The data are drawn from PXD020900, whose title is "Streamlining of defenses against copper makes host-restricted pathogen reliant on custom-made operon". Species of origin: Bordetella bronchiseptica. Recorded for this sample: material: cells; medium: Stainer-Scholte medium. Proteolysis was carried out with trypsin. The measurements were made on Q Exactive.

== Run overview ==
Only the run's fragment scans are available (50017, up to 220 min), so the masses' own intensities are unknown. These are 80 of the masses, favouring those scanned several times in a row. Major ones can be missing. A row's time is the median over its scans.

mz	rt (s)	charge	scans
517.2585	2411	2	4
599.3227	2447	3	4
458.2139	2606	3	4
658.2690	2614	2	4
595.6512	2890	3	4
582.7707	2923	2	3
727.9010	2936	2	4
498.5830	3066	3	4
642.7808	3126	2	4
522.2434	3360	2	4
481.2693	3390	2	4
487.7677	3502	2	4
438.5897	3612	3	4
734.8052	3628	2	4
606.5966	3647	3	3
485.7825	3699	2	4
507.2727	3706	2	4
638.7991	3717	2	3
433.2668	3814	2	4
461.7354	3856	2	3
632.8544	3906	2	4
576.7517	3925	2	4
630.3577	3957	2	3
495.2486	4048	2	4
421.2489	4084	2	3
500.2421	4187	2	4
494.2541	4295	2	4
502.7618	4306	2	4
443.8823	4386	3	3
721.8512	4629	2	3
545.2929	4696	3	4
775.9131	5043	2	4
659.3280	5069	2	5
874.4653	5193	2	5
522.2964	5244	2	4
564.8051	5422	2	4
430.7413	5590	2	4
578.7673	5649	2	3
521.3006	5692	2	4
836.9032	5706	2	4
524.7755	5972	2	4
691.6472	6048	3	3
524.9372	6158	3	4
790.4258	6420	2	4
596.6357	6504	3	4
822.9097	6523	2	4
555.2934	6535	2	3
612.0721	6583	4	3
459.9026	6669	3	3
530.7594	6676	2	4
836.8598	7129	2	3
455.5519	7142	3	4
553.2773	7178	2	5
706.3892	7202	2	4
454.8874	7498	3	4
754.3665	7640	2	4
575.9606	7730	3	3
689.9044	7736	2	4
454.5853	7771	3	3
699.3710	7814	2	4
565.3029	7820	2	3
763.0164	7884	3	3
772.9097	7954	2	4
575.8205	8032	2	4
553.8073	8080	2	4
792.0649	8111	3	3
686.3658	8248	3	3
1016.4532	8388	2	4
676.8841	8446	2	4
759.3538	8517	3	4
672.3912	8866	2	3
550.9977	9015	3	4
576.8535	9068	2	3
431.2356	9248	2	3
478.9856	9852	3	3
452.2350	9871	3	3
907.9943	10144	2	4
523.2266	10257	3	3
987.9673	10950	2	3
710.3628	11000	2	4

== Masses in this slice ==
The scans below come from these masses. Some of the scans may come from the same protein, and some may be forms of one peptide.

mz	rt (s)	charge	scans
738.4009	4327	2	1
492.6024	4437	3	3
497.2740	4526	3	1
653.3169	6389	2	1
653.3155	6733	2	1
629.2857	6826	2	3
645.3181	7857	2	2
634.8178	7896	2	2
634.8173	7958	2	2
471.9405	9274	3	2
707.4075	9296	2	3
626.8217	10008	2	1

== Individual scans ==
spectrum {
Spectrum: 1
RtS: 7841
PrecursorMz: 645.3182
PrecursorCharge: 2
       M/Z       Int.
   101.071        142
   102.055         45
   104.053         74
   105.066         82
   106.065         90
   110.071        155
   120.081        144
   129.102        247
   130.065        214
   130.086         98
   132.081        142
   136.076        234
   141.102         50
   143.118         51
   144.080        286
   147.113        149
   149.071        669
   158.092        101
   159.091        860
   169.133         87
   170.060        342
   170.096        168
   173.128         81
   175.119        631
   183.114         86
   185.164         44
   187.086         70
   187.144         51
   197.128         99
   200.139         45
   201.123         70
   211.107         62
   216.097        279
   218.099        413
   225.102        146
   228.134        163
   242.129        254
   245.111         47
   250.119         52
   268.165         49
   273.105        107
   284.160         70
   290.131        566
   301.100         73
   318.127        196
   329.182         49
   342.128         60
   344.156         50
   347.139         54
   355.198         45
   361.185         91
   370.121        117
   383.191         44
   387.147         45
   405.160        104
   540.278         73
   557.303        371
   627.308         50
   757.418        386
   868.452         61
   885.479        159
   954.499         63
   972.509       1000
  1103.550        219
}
Peptide matches:
#1 WMSQISPVADR - 99%
Source protein: Carbonic anhydrase (cah_1, A0ABR4RKQ0)
Identified fragments:
  972.509 y9+
  159.091 Imm-W
  175.119 y1+
  290.131 a2+
  757.418 y7+
  557.303 y5+
  216.097 int SQ
  1103.550 y10+
  318.127 b2+
  885.479 y8+
  101.071 Imm-Q
  405.160 b3+
  158.092 y1-NH3+
  197.128 int PV
  361.185 y3+
  169.133 int PV-CO
  183.114 int IS-H2O
  173.128 int IS-CO
  104.053 Imm-M
  540.278 y5-NH3+
  201.123 int IS
  284.160 int SPV
  954.499 y9-H2O+
  868.452 y8-NH3+
  347.139 int MSQ
  627.308 y6-NH3+
  344.156 y3-NH3+
  329.182 int SQI
  268.165 int PVA
  387.147 b3-H2O+
  355.198 int SPVA
  383.191 int PVAD

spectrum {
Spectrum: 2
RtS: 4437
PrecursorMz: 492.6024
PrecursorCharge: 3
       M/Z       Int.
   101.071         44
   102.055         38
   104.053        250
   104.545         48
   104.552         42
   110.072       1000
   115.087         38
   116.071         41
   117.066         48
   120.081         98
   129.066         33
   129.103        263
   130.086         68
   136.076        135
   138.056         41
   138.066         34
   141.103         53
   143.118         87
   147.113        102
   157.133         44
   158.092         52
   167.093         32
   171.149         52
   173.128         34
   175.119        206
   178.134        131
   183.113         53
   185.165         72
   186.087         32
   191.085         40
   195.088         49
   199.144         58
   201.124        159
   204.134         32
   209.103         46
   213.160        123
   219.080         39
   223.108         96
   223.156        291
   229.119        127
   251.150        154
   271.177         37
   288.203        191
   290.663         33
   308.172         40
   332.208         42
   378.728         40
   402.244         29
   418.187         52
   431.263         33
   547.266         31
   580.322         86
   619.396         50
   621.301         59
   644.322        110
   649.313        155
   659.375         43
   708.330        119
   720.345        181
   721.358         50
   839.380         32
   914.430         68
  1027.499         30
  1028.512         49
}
Peptide matches:
#1 HIVVLGHASC(cam)GGIR - 99%
Source protein: Carbonic anhydrase (cah_1, A0ABR4RKQ0)
Identified fragments:
  110.072 Imm-H
  223.156 a2+
  175.119 y1+
  288.203 y2+
  720.345 y7+
  649.313 y6+
  251.150 b2+
  213.160 int IV
  185.165 int IV-CO
  914.430 y9+
  199.144 int VV
  158.092 y1-NH3+
  171.149 int VV-CO
  619.396 b6+
  195.088 int GH
  209.103 int HA
  332.208 b3-H2O+
  378.728 b7++
  308.172 int LGH
  271.177 y2-NH3+
  839.380 y8-H2O+
  167.093 int GH-CO
  1027.499 y10+
  402.244 y4+

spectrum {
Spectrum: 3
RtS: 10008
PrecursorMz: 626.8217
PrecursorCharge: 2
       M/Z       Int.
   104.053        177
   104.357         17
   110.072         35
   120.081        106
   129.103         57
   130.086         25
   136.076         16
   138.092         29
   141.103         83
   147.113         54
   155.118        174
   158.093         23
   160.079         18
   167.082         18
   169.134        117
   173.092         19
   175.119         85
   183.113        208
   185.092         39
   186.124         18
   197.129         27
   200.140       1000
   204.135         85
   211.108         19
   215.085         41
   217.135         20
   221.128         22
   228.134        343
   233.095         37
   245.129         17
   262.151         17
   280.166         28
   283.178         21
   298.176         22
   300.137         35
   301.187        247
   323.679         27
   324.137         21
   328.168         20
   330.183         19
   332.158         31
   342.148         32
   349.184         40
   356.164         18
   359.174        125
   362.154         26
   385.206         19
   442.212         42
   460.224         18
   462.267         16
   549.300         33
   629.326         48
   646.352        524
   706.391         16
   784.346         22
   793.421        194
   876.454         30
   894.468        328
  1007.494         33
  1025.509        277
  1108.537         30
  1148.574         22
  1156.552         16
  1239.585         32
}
Peptide matches:
#1 NLMTFPSISSR - 99%
Source protein: Carbonic anhydrase (cah_1, A0ABR4RKQ0)
Identified fragments:
  200.140 a2+
  646.352 y6+
  228.134 b2+
  894.468 y8+
  1025.509 y9+
  793.421 y7+
  104.053 Imm-M
  359.174 b3+
  120.081 Imm-F
  175.119 y1+
  629.326 y6-NH3+
  442.212 b4-H2O+
  215.085 int MT-H2O
  349.184 y3+
  185.092 int PS
  233.095 int MT
  1007.494 y9-H2O+
  549.300 y5+
  342.148 b3-NH3+
  332.158 y3-NH3+
  876.454 y8-H2O+
  280.166 int PSI-H2O
  323.679 y6++
  158.093 y1-NH3+
  298.176 int PSI
  217.135 int FP-CO
  211.108 b2-NH3+
  385.206 int PSIS
  167.082 int PS-H2O
  460.224 b4+
  245.129 int FP
  262.151 y2+
  462.267 y4+

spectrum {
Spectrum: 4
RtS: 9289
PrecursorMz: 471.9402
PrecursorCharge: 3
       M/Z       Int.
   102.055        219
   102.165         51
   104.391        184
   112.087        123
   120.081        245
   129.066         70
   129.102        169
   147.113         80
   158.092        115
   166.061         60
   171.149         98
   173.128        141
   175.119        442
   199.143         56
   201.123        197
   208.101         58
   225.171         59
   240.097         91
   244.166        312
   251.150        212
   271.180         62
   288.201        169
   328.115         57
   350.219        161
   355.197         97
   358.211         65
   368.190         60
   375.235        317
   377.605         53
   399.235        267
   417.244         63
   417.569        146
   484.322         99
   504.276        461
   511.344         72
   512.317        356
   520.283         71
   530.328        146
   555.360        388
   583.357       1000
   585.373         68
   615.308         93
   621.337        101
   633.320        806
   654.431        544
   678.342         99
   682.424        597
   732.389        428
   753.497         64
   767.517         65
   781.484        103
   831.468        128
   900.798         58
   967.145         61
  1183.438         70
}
Peptide matches:
#1 RLELAVVEESLR - 99%
Source protein: Carbonic anhydrase (cah_1, A0ABR4RKQ0)
Identified fragments:
  583.357 b5+
  633.320 y5+
  682.424 b6+
  654.431 a6+
  504.276 y4+
  175.119 y1+
  732.389 y6+
  555.360 a5+
  512.317 b4+
  375.235 y3+
  399.235 b3+
  102.055 Imm-E
  201.123 int SL
  288.201 y2+
  173.128 int SL-CO
  112.087 Imm-R-NH3
  158.092 y1-NH3+
  781.484 b7+
  484.322 a4+
  171.149 int VV-CO
  615.308 y5-H2O+
  358.211 y3-NH3+
  753.497 a7+
  271.180 y2-NH3+
  199.143 int VV

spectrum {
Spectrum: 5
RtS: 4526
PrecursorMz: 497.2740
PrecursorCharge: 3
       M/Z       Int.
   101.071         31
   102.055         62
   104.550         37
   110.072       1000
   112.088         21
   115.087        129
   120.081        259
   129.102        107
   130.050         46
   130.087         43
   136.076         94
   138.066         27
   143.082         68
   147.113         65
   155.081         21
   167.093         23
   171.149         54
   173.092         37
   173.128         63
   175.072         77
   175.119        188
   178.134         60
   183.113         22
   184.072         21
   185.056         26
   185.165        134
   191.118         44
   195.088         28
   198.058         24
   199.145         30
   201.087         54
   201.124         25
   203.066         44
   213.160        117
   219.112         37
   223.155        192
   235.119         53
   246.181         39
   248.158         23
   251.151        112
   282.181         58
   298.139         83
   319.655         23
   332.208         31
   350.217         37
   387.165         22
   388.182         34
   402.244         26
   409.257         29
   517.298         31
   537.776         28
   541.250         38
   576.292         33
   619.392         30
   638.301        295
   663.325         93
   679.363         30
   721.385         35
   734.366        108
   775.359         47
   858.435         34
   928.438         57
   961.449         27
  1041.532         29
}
Relative to scan 2, the neutral mass is about 14.01 Da heavier. Recurring here: scan 2's b2+, b6+, y1+ and y4+. Moved by the same mass: that scan's y6+ to 663.325, y7+ to 734.366, y9+ to 928.438, y10+ to 1041.532.
Peptide matches:
#1 HIVVLGHASC(pam)GGIR - 75%
#2 another sequence or form - 25%
Source protein: Carbonic anhydrase (cah_1, A0ABR4RKQ0), if the peptide is right
Identified fragments:
  110.072 Imm-H
  223.155 a2+
  175.119 y1+
  185.165 int IV-CO
  213.160 int IV
  251.151 b2+
  734.366 y7+
  663.325 y6+
  928.438 y9+
  171.149 int VV-CO
  350.217 b3+
  576.292 y5+
  332.208 b3-H2O+
  619.392 b6+
  199.145 int VV
  1041.532 y10+
  195.088 int GH
  402.244 y4+
  167.093 int GH-CO
  112.088 Imm-R-NH3

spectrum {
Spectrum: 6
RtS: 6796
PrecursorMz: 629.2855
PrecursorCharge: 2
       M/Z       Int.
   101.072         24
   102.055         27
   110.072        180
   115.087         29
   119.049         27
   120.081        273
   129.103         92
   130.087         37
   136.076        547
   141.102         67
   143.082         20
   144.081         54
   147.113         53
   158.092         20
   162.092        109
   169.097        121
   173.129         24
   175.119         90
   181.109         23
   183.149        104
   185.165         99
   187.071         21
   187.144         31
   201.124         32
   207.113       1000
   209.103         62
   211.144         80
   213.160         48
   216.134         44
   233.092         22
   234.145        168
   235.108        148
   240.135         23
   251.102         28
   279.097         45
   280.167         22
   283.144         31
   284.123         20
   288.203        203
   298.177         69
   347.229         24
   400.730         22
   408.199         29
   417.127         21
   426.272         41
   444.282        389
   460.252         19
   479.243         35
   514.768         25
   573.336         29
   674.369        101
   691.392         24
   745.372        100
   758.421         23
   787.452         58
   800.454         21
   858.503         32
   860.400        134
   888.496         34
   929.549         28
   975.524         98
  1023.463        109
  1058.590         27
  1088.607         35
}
Peptide matches:
#1 SFYDDGEPLSK - 99%
Source protein: Carbonic anhydrase (cah_1, A0ABR4RKQ0)
Identified fragments:
  207.113 a2+
  136.076 Imm-Y
  444.282 y4+
  120.081 Imm-F
  234.145 y2+
  235.108 b2+
  860.400 y8+
  1023.463 y9+
  183.149 int PL-CO
  745.372 y7+
  129.103 y1-H2O+
  211.144 int PL
  298.177 int PLS
  147.113 y1+
  279.097 int YD
  216.134 y2-H2O+
  426.272 y4-H2O+
  130.087 y1-NH3+
  201.124 int LS
  251.102 int YD-CO
  102.055 Imm-E
  347.229 y3+
  173.129 int LS-CO
  280.167 int PLS-H2O
  187.071 int GE
  417.127 int DDGE
  284.123 int GEP
Looks chimeric with: LVAHAQAHEAALTLGDLR/3 at m/z 629.35, with y1+ 175.119, b2+ 213.160, y2+ 288.203, y4+ 460.252, y5+ 573.336, b7+ 691.392, y8+ 858.503, y10+ 1058.590

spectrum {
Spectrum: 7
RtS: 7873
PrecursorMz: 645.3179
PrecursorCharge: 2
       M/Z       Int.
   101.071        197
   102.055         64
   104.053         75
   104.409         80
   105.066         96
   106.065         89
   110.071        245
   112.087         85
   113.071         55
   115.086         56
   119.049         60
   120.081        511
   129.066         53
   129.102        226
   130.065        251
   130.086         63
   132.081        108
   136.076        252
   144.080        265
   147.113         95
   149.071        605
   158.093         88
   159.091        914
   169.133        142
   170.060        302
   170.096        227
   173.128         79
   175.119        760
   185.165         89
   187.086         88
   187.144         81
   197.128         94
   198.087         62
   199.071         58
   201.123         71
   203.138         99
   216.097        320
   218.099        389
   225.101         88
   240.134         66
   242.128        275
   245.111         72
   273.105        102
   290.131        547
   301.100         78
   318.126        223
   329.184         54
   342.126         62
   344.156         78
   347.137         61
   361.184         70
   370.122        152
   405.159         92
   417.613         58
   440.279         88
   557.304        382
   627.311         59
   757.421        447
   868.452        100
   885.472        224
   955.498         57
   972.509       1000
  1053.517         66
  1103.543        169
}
Same precursor as scan 1. The peaks in common include scan 1's b3+, y1+, y3+, y5+, y7+, y8+, y9+ and y10+.
Peptide matches:
#1 WMSQISPVADR - 99%
Source protein: Carbonic anhydrase (cah_1, A0ABR4RKQ0)
Identified fragments:
  972.509 y9+
  159.091 Imm-W
  175.119 y1+
  290.131 a2+
  757.421 y7+
  557.304 y5+
  216.097 int SQ
  885.472 y8+
  318.126 b2+
  101.071 Imm-Q
  1103.543 y10+
  169.133 int PV-CO
  868.452 y8-NH3+
  197.128 int PV
  405.159 b3+
  158.093 y1-NH3+
  112.087 Imm-R-NH3
  173.128 int IS-CO
  344.156 y3-NH3+
  104.053 Imm-M
  201.123 int IS
  361.184 y3+
  198.087 int SQ-H2O
  347.137 int MSQ
  627.311 y6-NH3+
  329.184 int SQI

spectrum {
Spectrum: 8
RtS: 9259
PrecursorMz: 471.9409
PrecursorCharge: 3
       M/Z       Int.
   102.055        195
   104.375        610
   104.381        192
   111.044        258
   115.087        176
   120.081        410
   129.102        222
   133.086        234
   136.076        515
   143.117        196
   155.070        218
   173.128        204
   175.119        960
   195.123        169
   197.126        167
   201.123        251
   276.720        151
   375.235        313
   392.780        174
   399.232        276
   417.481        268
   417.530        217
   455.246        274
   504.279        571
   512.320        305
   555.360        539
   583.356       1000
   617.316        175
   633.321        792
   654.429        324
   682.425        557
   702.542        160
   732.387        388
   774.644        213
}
The same precursor as scan 4. Recurring here: scan 4's b4+, b5+, b6+, y1+, y3+, y4+, y5+ and y6+.
Peptide matches:
#1 RLELAVVEESLR - 99%
Source protein: Carbonic anhydrase (cah_1, A0ABR4RKQ0)
Identified fragments:
  583.356 b5+
  175.119 y1+
  633.321 y5+
  504.279 y4+
  682.425 b6+
  555.360 a5+
  732.387 y6+
  654.429 a6+
  375.235 y3+
  512.320 b4+
  399.232 b3+
  201.123 int SL
  173.128 int SL-CO
  102.055 Imm-E

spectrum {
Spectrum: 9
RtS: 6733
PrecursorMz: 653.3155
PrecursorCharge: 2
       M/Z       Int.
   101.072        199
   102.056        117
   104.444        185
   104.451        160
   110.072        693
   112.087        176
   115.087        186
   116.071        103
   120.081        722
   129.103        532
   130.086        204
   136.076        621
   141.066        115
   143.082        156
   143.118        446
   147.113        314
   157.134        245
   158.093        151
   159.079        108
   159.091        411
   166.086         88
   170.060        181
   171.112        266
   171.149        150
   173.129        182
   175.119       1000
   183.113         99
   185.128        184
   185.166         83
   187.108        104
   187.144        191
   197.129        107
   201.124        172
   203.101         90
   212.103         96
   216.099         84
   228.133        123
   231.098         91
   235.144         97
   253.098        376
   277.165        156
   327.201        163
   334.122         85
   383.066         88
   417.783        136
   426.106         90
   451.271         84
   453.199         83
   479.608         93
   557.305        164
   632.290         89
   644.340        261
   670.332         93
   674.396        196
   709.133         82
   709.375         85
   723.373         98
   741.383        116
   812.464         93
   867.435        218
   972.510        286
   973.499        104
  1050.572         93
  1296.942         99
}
Against scan 1, this peptide measures about 15.99 Da heavier. Shared peaks include scan 1's y1+, y5+ and y9+. Moved by the same mass: scan 1's b2+ to 334.122.
Peptide matches:
#1 WM(ox)SQISPVADR - 90%
Source protein: Carbonic anhydrase (cah_1, A0ABR4RKQ0)
Identified fragments:
  175.119 y1+
  159.091 Imm-W
  972.510 y9+
  644.340 y6+
  101.072 Imm-Q
  112.087 Imm-R-NH3
  557.305 y5+
  158.093 y1-NH3+
  334.122 b2+

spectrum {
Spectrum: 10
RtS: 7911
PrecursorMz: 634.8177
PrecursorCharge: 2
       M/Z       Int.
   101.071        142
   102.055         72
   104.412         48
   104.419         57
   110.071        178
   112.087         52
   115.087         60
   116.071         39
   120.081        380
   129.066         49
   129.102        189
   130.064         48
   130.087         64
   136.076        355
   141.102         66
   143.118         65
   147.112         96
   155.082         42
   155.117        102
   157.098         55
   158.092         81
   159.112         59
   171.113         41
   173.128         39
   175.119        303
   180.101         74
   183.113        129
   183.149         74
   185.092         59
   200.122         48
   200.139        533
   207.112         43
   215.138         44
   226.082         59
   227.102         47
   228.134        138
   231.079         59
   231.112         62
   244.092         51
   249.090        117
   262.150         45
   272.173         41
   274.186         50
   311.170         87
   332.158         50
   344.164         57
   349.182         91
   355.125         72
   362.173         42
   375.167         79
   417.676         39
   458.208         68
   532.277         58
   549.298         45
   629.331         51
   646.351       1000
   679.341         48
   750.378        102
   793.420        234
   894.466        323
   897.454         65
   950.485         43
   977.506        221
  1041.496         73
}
Against scan 3, this peptide measures about 15.99 Da heavier. Shared peaks include scan 3's b2+, y1+, y2+, y3+, y5+, y6+, y7+ and y8+. Shifted by that mass: that scan's b3+ to 375.167, y9+ to 1041.496.
Peptide matches:
#1 NLM(ox)TFPSISSR - 99%
Source protein: Carbonic anhydrase (cah_1, A0ABR4RKQ0)
Identified fragments:
  646.351 y6+
  200.139 a2+
  120.081 Imm-F
  894.466 y8+
  175.119 y1+
  793.420 y7+
  977.506 y9-CH4SO+
  228.134 b2+
  249.090 int M(ox)T
  349.182 y3+
  311.170 b3-CH4SO+
  158.092 y1-NH3+
  375.167 b3+
  1041.496 y9+
  458.208 b4-H2O+
  231.079 int M(ox)T-H2O
  185.092 int PS
  532.277 y5-NH3+
  344.164 int LM(ox)T-H2O
  157.098 int PS-CO
  112.087 Imm-R-NH3
  332.158 y3-NH3+
  262.150 y2+
  549.298 y5+
  362.173 int LM(ox)T

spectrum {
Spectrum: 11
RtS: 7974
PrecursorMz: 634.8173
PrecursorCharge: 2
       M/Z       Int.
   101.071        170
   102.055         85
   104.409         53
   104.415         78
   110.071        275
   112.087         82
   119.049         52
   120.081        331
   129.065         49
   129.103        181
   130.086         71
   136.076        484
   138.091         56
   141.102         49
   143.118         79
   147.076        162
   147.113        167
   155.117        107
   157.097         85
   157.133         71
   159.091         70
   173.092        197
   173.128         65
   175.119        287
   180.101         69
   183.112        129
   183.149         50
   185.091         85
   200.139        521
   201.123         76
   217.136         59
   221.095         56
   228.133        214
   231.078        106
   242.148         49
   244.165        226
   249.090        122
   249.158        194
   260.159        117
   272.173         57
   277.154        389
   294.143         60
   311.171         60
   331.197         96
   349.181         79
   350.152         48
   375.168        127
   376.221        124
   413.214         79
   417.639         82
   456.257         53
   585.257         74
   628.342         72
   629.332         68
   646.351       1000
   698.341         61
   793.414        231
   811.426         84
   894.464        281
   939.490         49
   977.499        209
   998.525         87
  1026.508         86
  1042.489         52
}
Same precursor as scan 10. Shared peaks include that scan's b2+, b3+, y1+, y3+, y6+, y7+ and y8+.
Peptide matches:
#1 NLM(ox)TFPSISSR - 99%
Source protein: Carbonic anhydrase (cah_1, A0ABR4RKQ0)
Identified fragments:
  646.351 y6+
  200.139 a2+
  120.081 Imm-F
  175.119 y1+
  894.464 y8+
  793.414 y7+
  228.133 b2+
  977.499 y9-CH4SO+
  375.168 b3+
  112.087 Imm-R-NH3
  349.181 y3+
  628.342 y6-H2O+
  311.171 b3-CH4SO+

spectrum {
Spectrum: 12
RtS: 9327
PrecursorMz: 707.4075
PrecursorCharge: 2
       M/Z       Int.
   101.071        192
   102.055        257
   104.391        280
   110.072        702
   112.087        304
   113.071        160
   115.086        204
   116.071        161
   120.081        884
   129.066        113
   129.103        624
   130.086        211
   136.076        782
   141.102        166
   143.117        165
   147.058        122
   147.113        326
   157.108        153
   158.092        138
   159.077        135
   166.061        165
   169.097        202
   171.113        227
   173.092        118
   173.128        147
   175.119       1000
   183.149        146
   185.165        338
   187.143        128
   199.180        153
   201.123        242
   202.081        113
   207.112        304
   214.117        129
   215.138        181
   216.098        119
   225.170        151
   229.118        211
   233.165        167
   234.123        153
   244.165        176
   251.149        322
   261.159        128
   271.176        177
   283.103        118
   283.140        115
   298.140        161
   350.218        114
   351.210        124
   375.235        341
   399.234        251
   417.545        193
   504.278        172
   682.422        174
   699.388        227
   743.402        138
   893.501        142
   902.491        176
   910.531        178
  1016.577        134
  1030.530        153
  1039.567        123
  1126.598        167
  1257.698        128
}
The same neutral mass as scan 8, at another charge. Shared peaks include scan 8's b3+, b6+, y1+, y3+ and y4+.
Peptide matches:
#1 RLELAVVEESLR - 99%
Source protein: Carbonic anhydrase (cah_1, A0ABR4RKQ0)
Identified fragments:
  175.119 y1+
  375.235 y3+
  112.087 Imm-R-NH3
  102.055 Imm-E
  399.234 b3+
  910.531 b8+
  271.176 y2-NH3+
  902.491 y8+
  682.422 b6+
  504.278 y4+
  1126.598 b10+
  157.108 y1-H2O+
  893.501 b8-NH3+
  158.092 y1-NH3+
  1257.698 y11+
  1039.567 b9+

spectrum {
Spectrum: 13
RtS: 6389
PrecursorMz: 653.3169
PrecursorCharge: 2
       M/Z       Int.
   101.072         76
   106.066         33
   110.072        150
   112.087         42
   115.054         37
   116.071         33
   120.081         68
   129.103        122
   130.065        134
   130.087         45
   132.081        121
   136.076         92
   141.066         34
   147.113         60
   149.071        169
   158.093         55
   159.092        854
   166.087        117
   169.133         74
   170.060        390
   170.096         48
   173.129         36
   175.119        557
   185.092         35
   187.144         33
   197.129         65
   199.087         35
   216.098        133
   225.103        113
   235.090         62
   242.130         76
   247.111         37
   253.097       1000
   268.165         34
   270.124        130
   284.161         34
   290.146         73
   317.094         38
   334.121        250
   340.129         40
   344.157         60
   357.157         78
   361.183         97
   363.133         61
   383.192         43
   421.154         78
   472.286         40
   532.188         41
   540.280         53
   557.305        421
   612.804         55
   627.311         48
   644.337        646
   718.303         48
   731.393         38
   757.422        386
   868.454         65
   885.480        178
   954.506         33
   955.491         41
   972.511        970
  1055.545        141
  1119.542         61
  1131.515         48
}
The same precursor as scan 9, but 6 min earlier. The peaks in common include scan 9's b2+, y1+, y5+, y6+ and y9+.
Peptide matches:
#1 WM(ox)SQISPVADR - 99%
Source protein: Carbonic anhydrase (cah_1, A0ABR4RKQ0)
Identified fragments:
  972.511 y9+
  159.092 Imm-W
  644.337 y6+
  175.119 y1+
  557.305 y5+
  757.422 y7+
  334.121 b2+
  885.480 y8+
  1055.545 y10-CH4SO+
  216.098 int SQ
  270.124 b2-CH4SO+
  361.183 y3+
  357.157 b3-CH4SO+
  421.154 b3+
  101.072 Imm-Q
  169.133 int PV-CO
  290.146 y2+
  197.129 int PV
  868.454 y8-NH3+
  1119.542 y10+
  363.133 int M(ox)SQ
  344.157 y3-NH3+
  158.093 y1-NH3+
  540.280 y5-NH3+
  627.311 y6-NH3+
  1131.515 b10+
  383.192 int PVAD
  112.087 Imm-R-NH3
  955.491 y9-NH3+
  532.188 b4-NH3+
  185.092 int SP
  268.165 int PVA
  284.161 int SPV
  954.506 y9-H2O+

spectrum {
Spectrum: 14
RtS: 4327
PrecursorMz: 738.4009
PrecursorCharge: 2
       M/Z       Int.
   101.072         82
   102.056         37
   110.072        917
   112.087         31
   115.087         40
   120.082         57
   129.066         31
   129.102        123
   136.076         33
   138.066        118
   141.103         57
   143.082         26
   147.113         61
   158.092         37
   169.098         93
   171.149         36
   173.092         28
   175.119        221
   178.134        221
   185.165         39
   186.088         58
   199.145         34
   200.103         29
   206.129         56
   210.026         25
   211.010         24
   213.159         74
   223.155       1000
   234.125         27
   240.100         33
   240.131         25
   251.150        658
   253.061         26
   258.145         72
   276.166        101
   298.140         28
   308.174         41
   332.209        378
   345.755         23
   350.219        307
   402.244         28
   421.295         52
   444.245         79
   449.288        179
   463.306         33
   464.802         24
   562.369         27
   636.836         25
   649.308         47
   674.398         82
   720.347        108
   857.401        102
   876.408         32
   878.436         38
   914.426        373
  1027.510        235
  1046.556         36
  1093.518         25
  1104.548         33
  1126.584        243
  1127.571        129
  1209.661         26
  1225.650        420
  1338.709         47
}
Same neutral mass as scan 2, in a different charge state, but 2 min earlier. The peaks in common include scan 2's b2+, y1+, y4+, y6+, y7+, y9+ and y10+.
Peptide matches:
#1 HIVVLGHASC(cam)GGIR - 99%
Source protein: Carbonic anhydrase (cah_1, A0ABR4RKQ0)
Identified fragments:
  223.155 a2+
  110.072 Imm-H
  251.150 b2+
  1225.650 y12+
  332.209 b3-H2O+
  914.426 y9+
  350.219 b3+
  1126.584 y11+
  1027.510 y10+
  175.119 y1+
  449.288 b4+
  720.347 y7+
  857.401 y8+
  213.159 int IV
  421.295 a4+
  649.308 y6+
  308.174 int LGH
  185.165 int IV-CO
  158.092 y1-NH3+
  171.149 int VV-CO
  199.145 int VV
  112.087 Imm-R-NH3
  402.244 y4+
  562.369 b5+

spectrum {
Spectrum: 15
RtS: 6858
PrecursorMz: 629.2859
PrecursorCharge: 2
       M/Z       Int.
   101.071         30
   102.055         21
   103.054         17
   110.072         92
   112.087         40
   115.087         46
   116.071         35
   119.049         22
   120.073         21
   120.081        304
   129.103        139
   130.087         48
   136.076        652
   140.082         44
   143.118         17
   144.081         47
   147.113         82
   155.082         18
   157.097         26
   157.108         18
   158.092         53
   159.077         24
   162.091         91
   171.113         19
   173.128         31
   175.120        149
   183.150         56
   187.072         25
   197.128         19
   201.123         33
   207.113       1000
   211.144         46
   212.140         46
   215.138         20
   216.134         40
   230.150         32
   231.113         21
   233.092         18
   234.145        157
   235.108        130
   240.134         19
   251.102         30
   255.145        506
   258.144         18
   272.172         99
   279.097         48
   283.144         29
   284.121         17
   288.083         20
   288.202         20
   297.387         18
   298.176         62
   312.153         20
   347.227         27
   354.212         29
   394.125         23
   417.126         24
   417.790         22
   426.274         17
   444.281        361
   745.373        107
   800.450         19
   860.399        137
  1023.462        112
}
Same precursor as scan 6. Recurring here: scan 6's b2+, y1+, y2+, y3+, y4+, y7+, y8+ and y9+.
Peptide matches:
#1 SFYDDGEPLSK - 99%
Source protein: Carbonic anhydrase (cah_1, A0ABR4RKQ0)
Identified fragments:
  207.113 a2+
  136.076 Imm-Y
  444.281 y4+
  120.081 Imm-F
  234.145 y2+
  129.103 y1-H2O+
  860.399 y8+
  235.108 b2+
  1023.462 y9+
  745.373 y7+
  147.113 y1+
  298.176 int PLS
  183.150 int PL-CO
  279.097 int YD
  130.087 y1-NH3+
  211.144 int PL
  216.134 y2-H2O+
  201.123 int LS
  173.128 int LS-CO
  251.102 int YD-CO
  347.227 y3+
  187.072 int GE
  159.077 int GE-CO
  417.126 int DDGE
  394.125 int YDD
  102.055 Imm-E
  288.083 int DDG
  426.274 y4-H2O+

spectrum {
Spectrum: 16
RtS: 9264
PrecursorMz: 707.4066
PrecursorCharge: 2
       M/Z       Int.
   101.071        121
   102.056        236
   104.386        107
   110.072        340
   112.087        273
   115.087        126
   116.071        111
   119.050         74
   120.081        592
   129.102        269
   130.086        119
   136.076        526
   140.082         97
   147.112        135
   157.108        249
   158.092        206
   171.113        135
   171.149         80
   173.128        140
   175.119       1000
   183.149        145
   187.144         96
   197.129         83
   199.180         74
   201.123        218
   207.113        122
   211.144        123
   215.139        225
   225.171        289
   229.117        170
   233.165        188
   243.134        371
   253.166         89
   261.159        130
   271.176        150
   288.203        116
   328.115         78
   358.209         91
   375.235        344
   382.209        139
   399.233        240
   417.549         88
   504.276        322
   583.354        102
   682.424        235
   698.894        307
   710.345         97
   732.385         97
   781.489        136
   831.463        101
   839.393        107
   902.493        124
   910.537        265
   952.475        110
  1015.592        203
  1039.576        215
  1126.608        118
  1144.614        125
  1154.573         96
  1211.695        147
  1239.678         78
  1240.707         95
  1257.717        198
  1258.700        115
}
Same neutral mass as scan 4, at another charge and at about the same time. Recurring here: scan 4's b5+, b6+, b7+, y1+, y2+, y3+, y4+ and y6+.
Peptide matches:
#1 RLELAVVEESLR - 99%
Source protein: Carbonic anhydrase (cah_1, A0ABR4RKQ0)
Identified fragments:
  175.119 y1+
  243.134 int LE
  375.235 y3+
  504.276 y4+
  698.894 prec-NH3++
  112.087 Imm-R-NH3
  910.537 b8+
  157.108 y1-H2O+
  399.233 b3+
  102.056 Imm-E
  682.424 b6+
  215.139 int LE-CO
  201.123 int SL
  1039.576 b9+
  158.092 y1-NH3+
  1015.592 y9+
  1257.717 y11+
  229.117 int VE
  271.176 y2-NH3+
  1211.695 a11+
  173.128 int SL-CO
  382.209 b3-NH3+
  781.489 b7+
  171.113 int AV
  1144.614 y10+
  902.493 y8+
  1126.608 b10+
  288.203 y2+
  583.354 b5+
  831.463 y7+
  732.385 y6+
  358.209 y3-NH3+
  253.166 b2-NH3+
  1239.678 b11+

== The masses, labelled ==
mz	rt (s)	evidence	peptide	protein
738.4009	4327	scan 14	HIVVLGHASC(cam)GGIR	Carbonic anhydrase (A0ABR4RKQ0)
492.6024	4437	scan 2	HIVVLGHASC(cam)GGIR	Carbonic anhydrase (A0ABR4RKQ0)
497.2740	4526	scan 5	HIVVLGHASC(pam)GGIR (uncertain)	Carbonic anhydrase (A0ABR4RKQ0), if the peptide is right
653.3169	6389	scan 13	WM(ox)SQISPVADR	Carbonic anhydrase (A0ABR4RKQ0)
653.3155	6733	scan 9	WM(ox)SQISPVADR	Carbonic anhydrase (A0ABR4RKQ0)
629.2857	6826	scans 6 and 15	SFYDDGEPLSK	Carbonic anhydrase (A0ABR4RKQ0)
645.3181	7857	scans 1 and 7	WMSQISPVADR	Carbonic anhydrase (A0ABR4RKQ0)
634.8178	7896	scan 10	NLM(ox)TFPSISSR	Carbonic anhydrase (A0ABR4RKQ0)
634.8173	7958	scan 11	NLM(ox)TFPSISSR	Carbonic anhydrase (A0ABR4RKQ0)
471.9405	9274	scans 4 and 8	RLELAVVEESLR	Carbonic anhydrase (A0ABR4RKQ0)
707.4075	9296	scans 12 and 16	RLELAVVEESLR	Carbonic anhydrase (A0ABR4RKQ0)
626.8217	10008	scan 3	NLMTFPSISSR	Carbonic anhydrase (A0ABR4RKQ0)

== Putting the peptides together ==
- Scans 1, 2, 3, 4, 6, 7, 8, 9, 10, 11, 12, 13, 14, 15 and 16: 5 peptides of Carbonic anhydrase (cah_1, A0ABR4RKQ0). These scans cover residues 99-123, 130-140 and 154-176 of its 216 residues. Scan 5 may belong here too.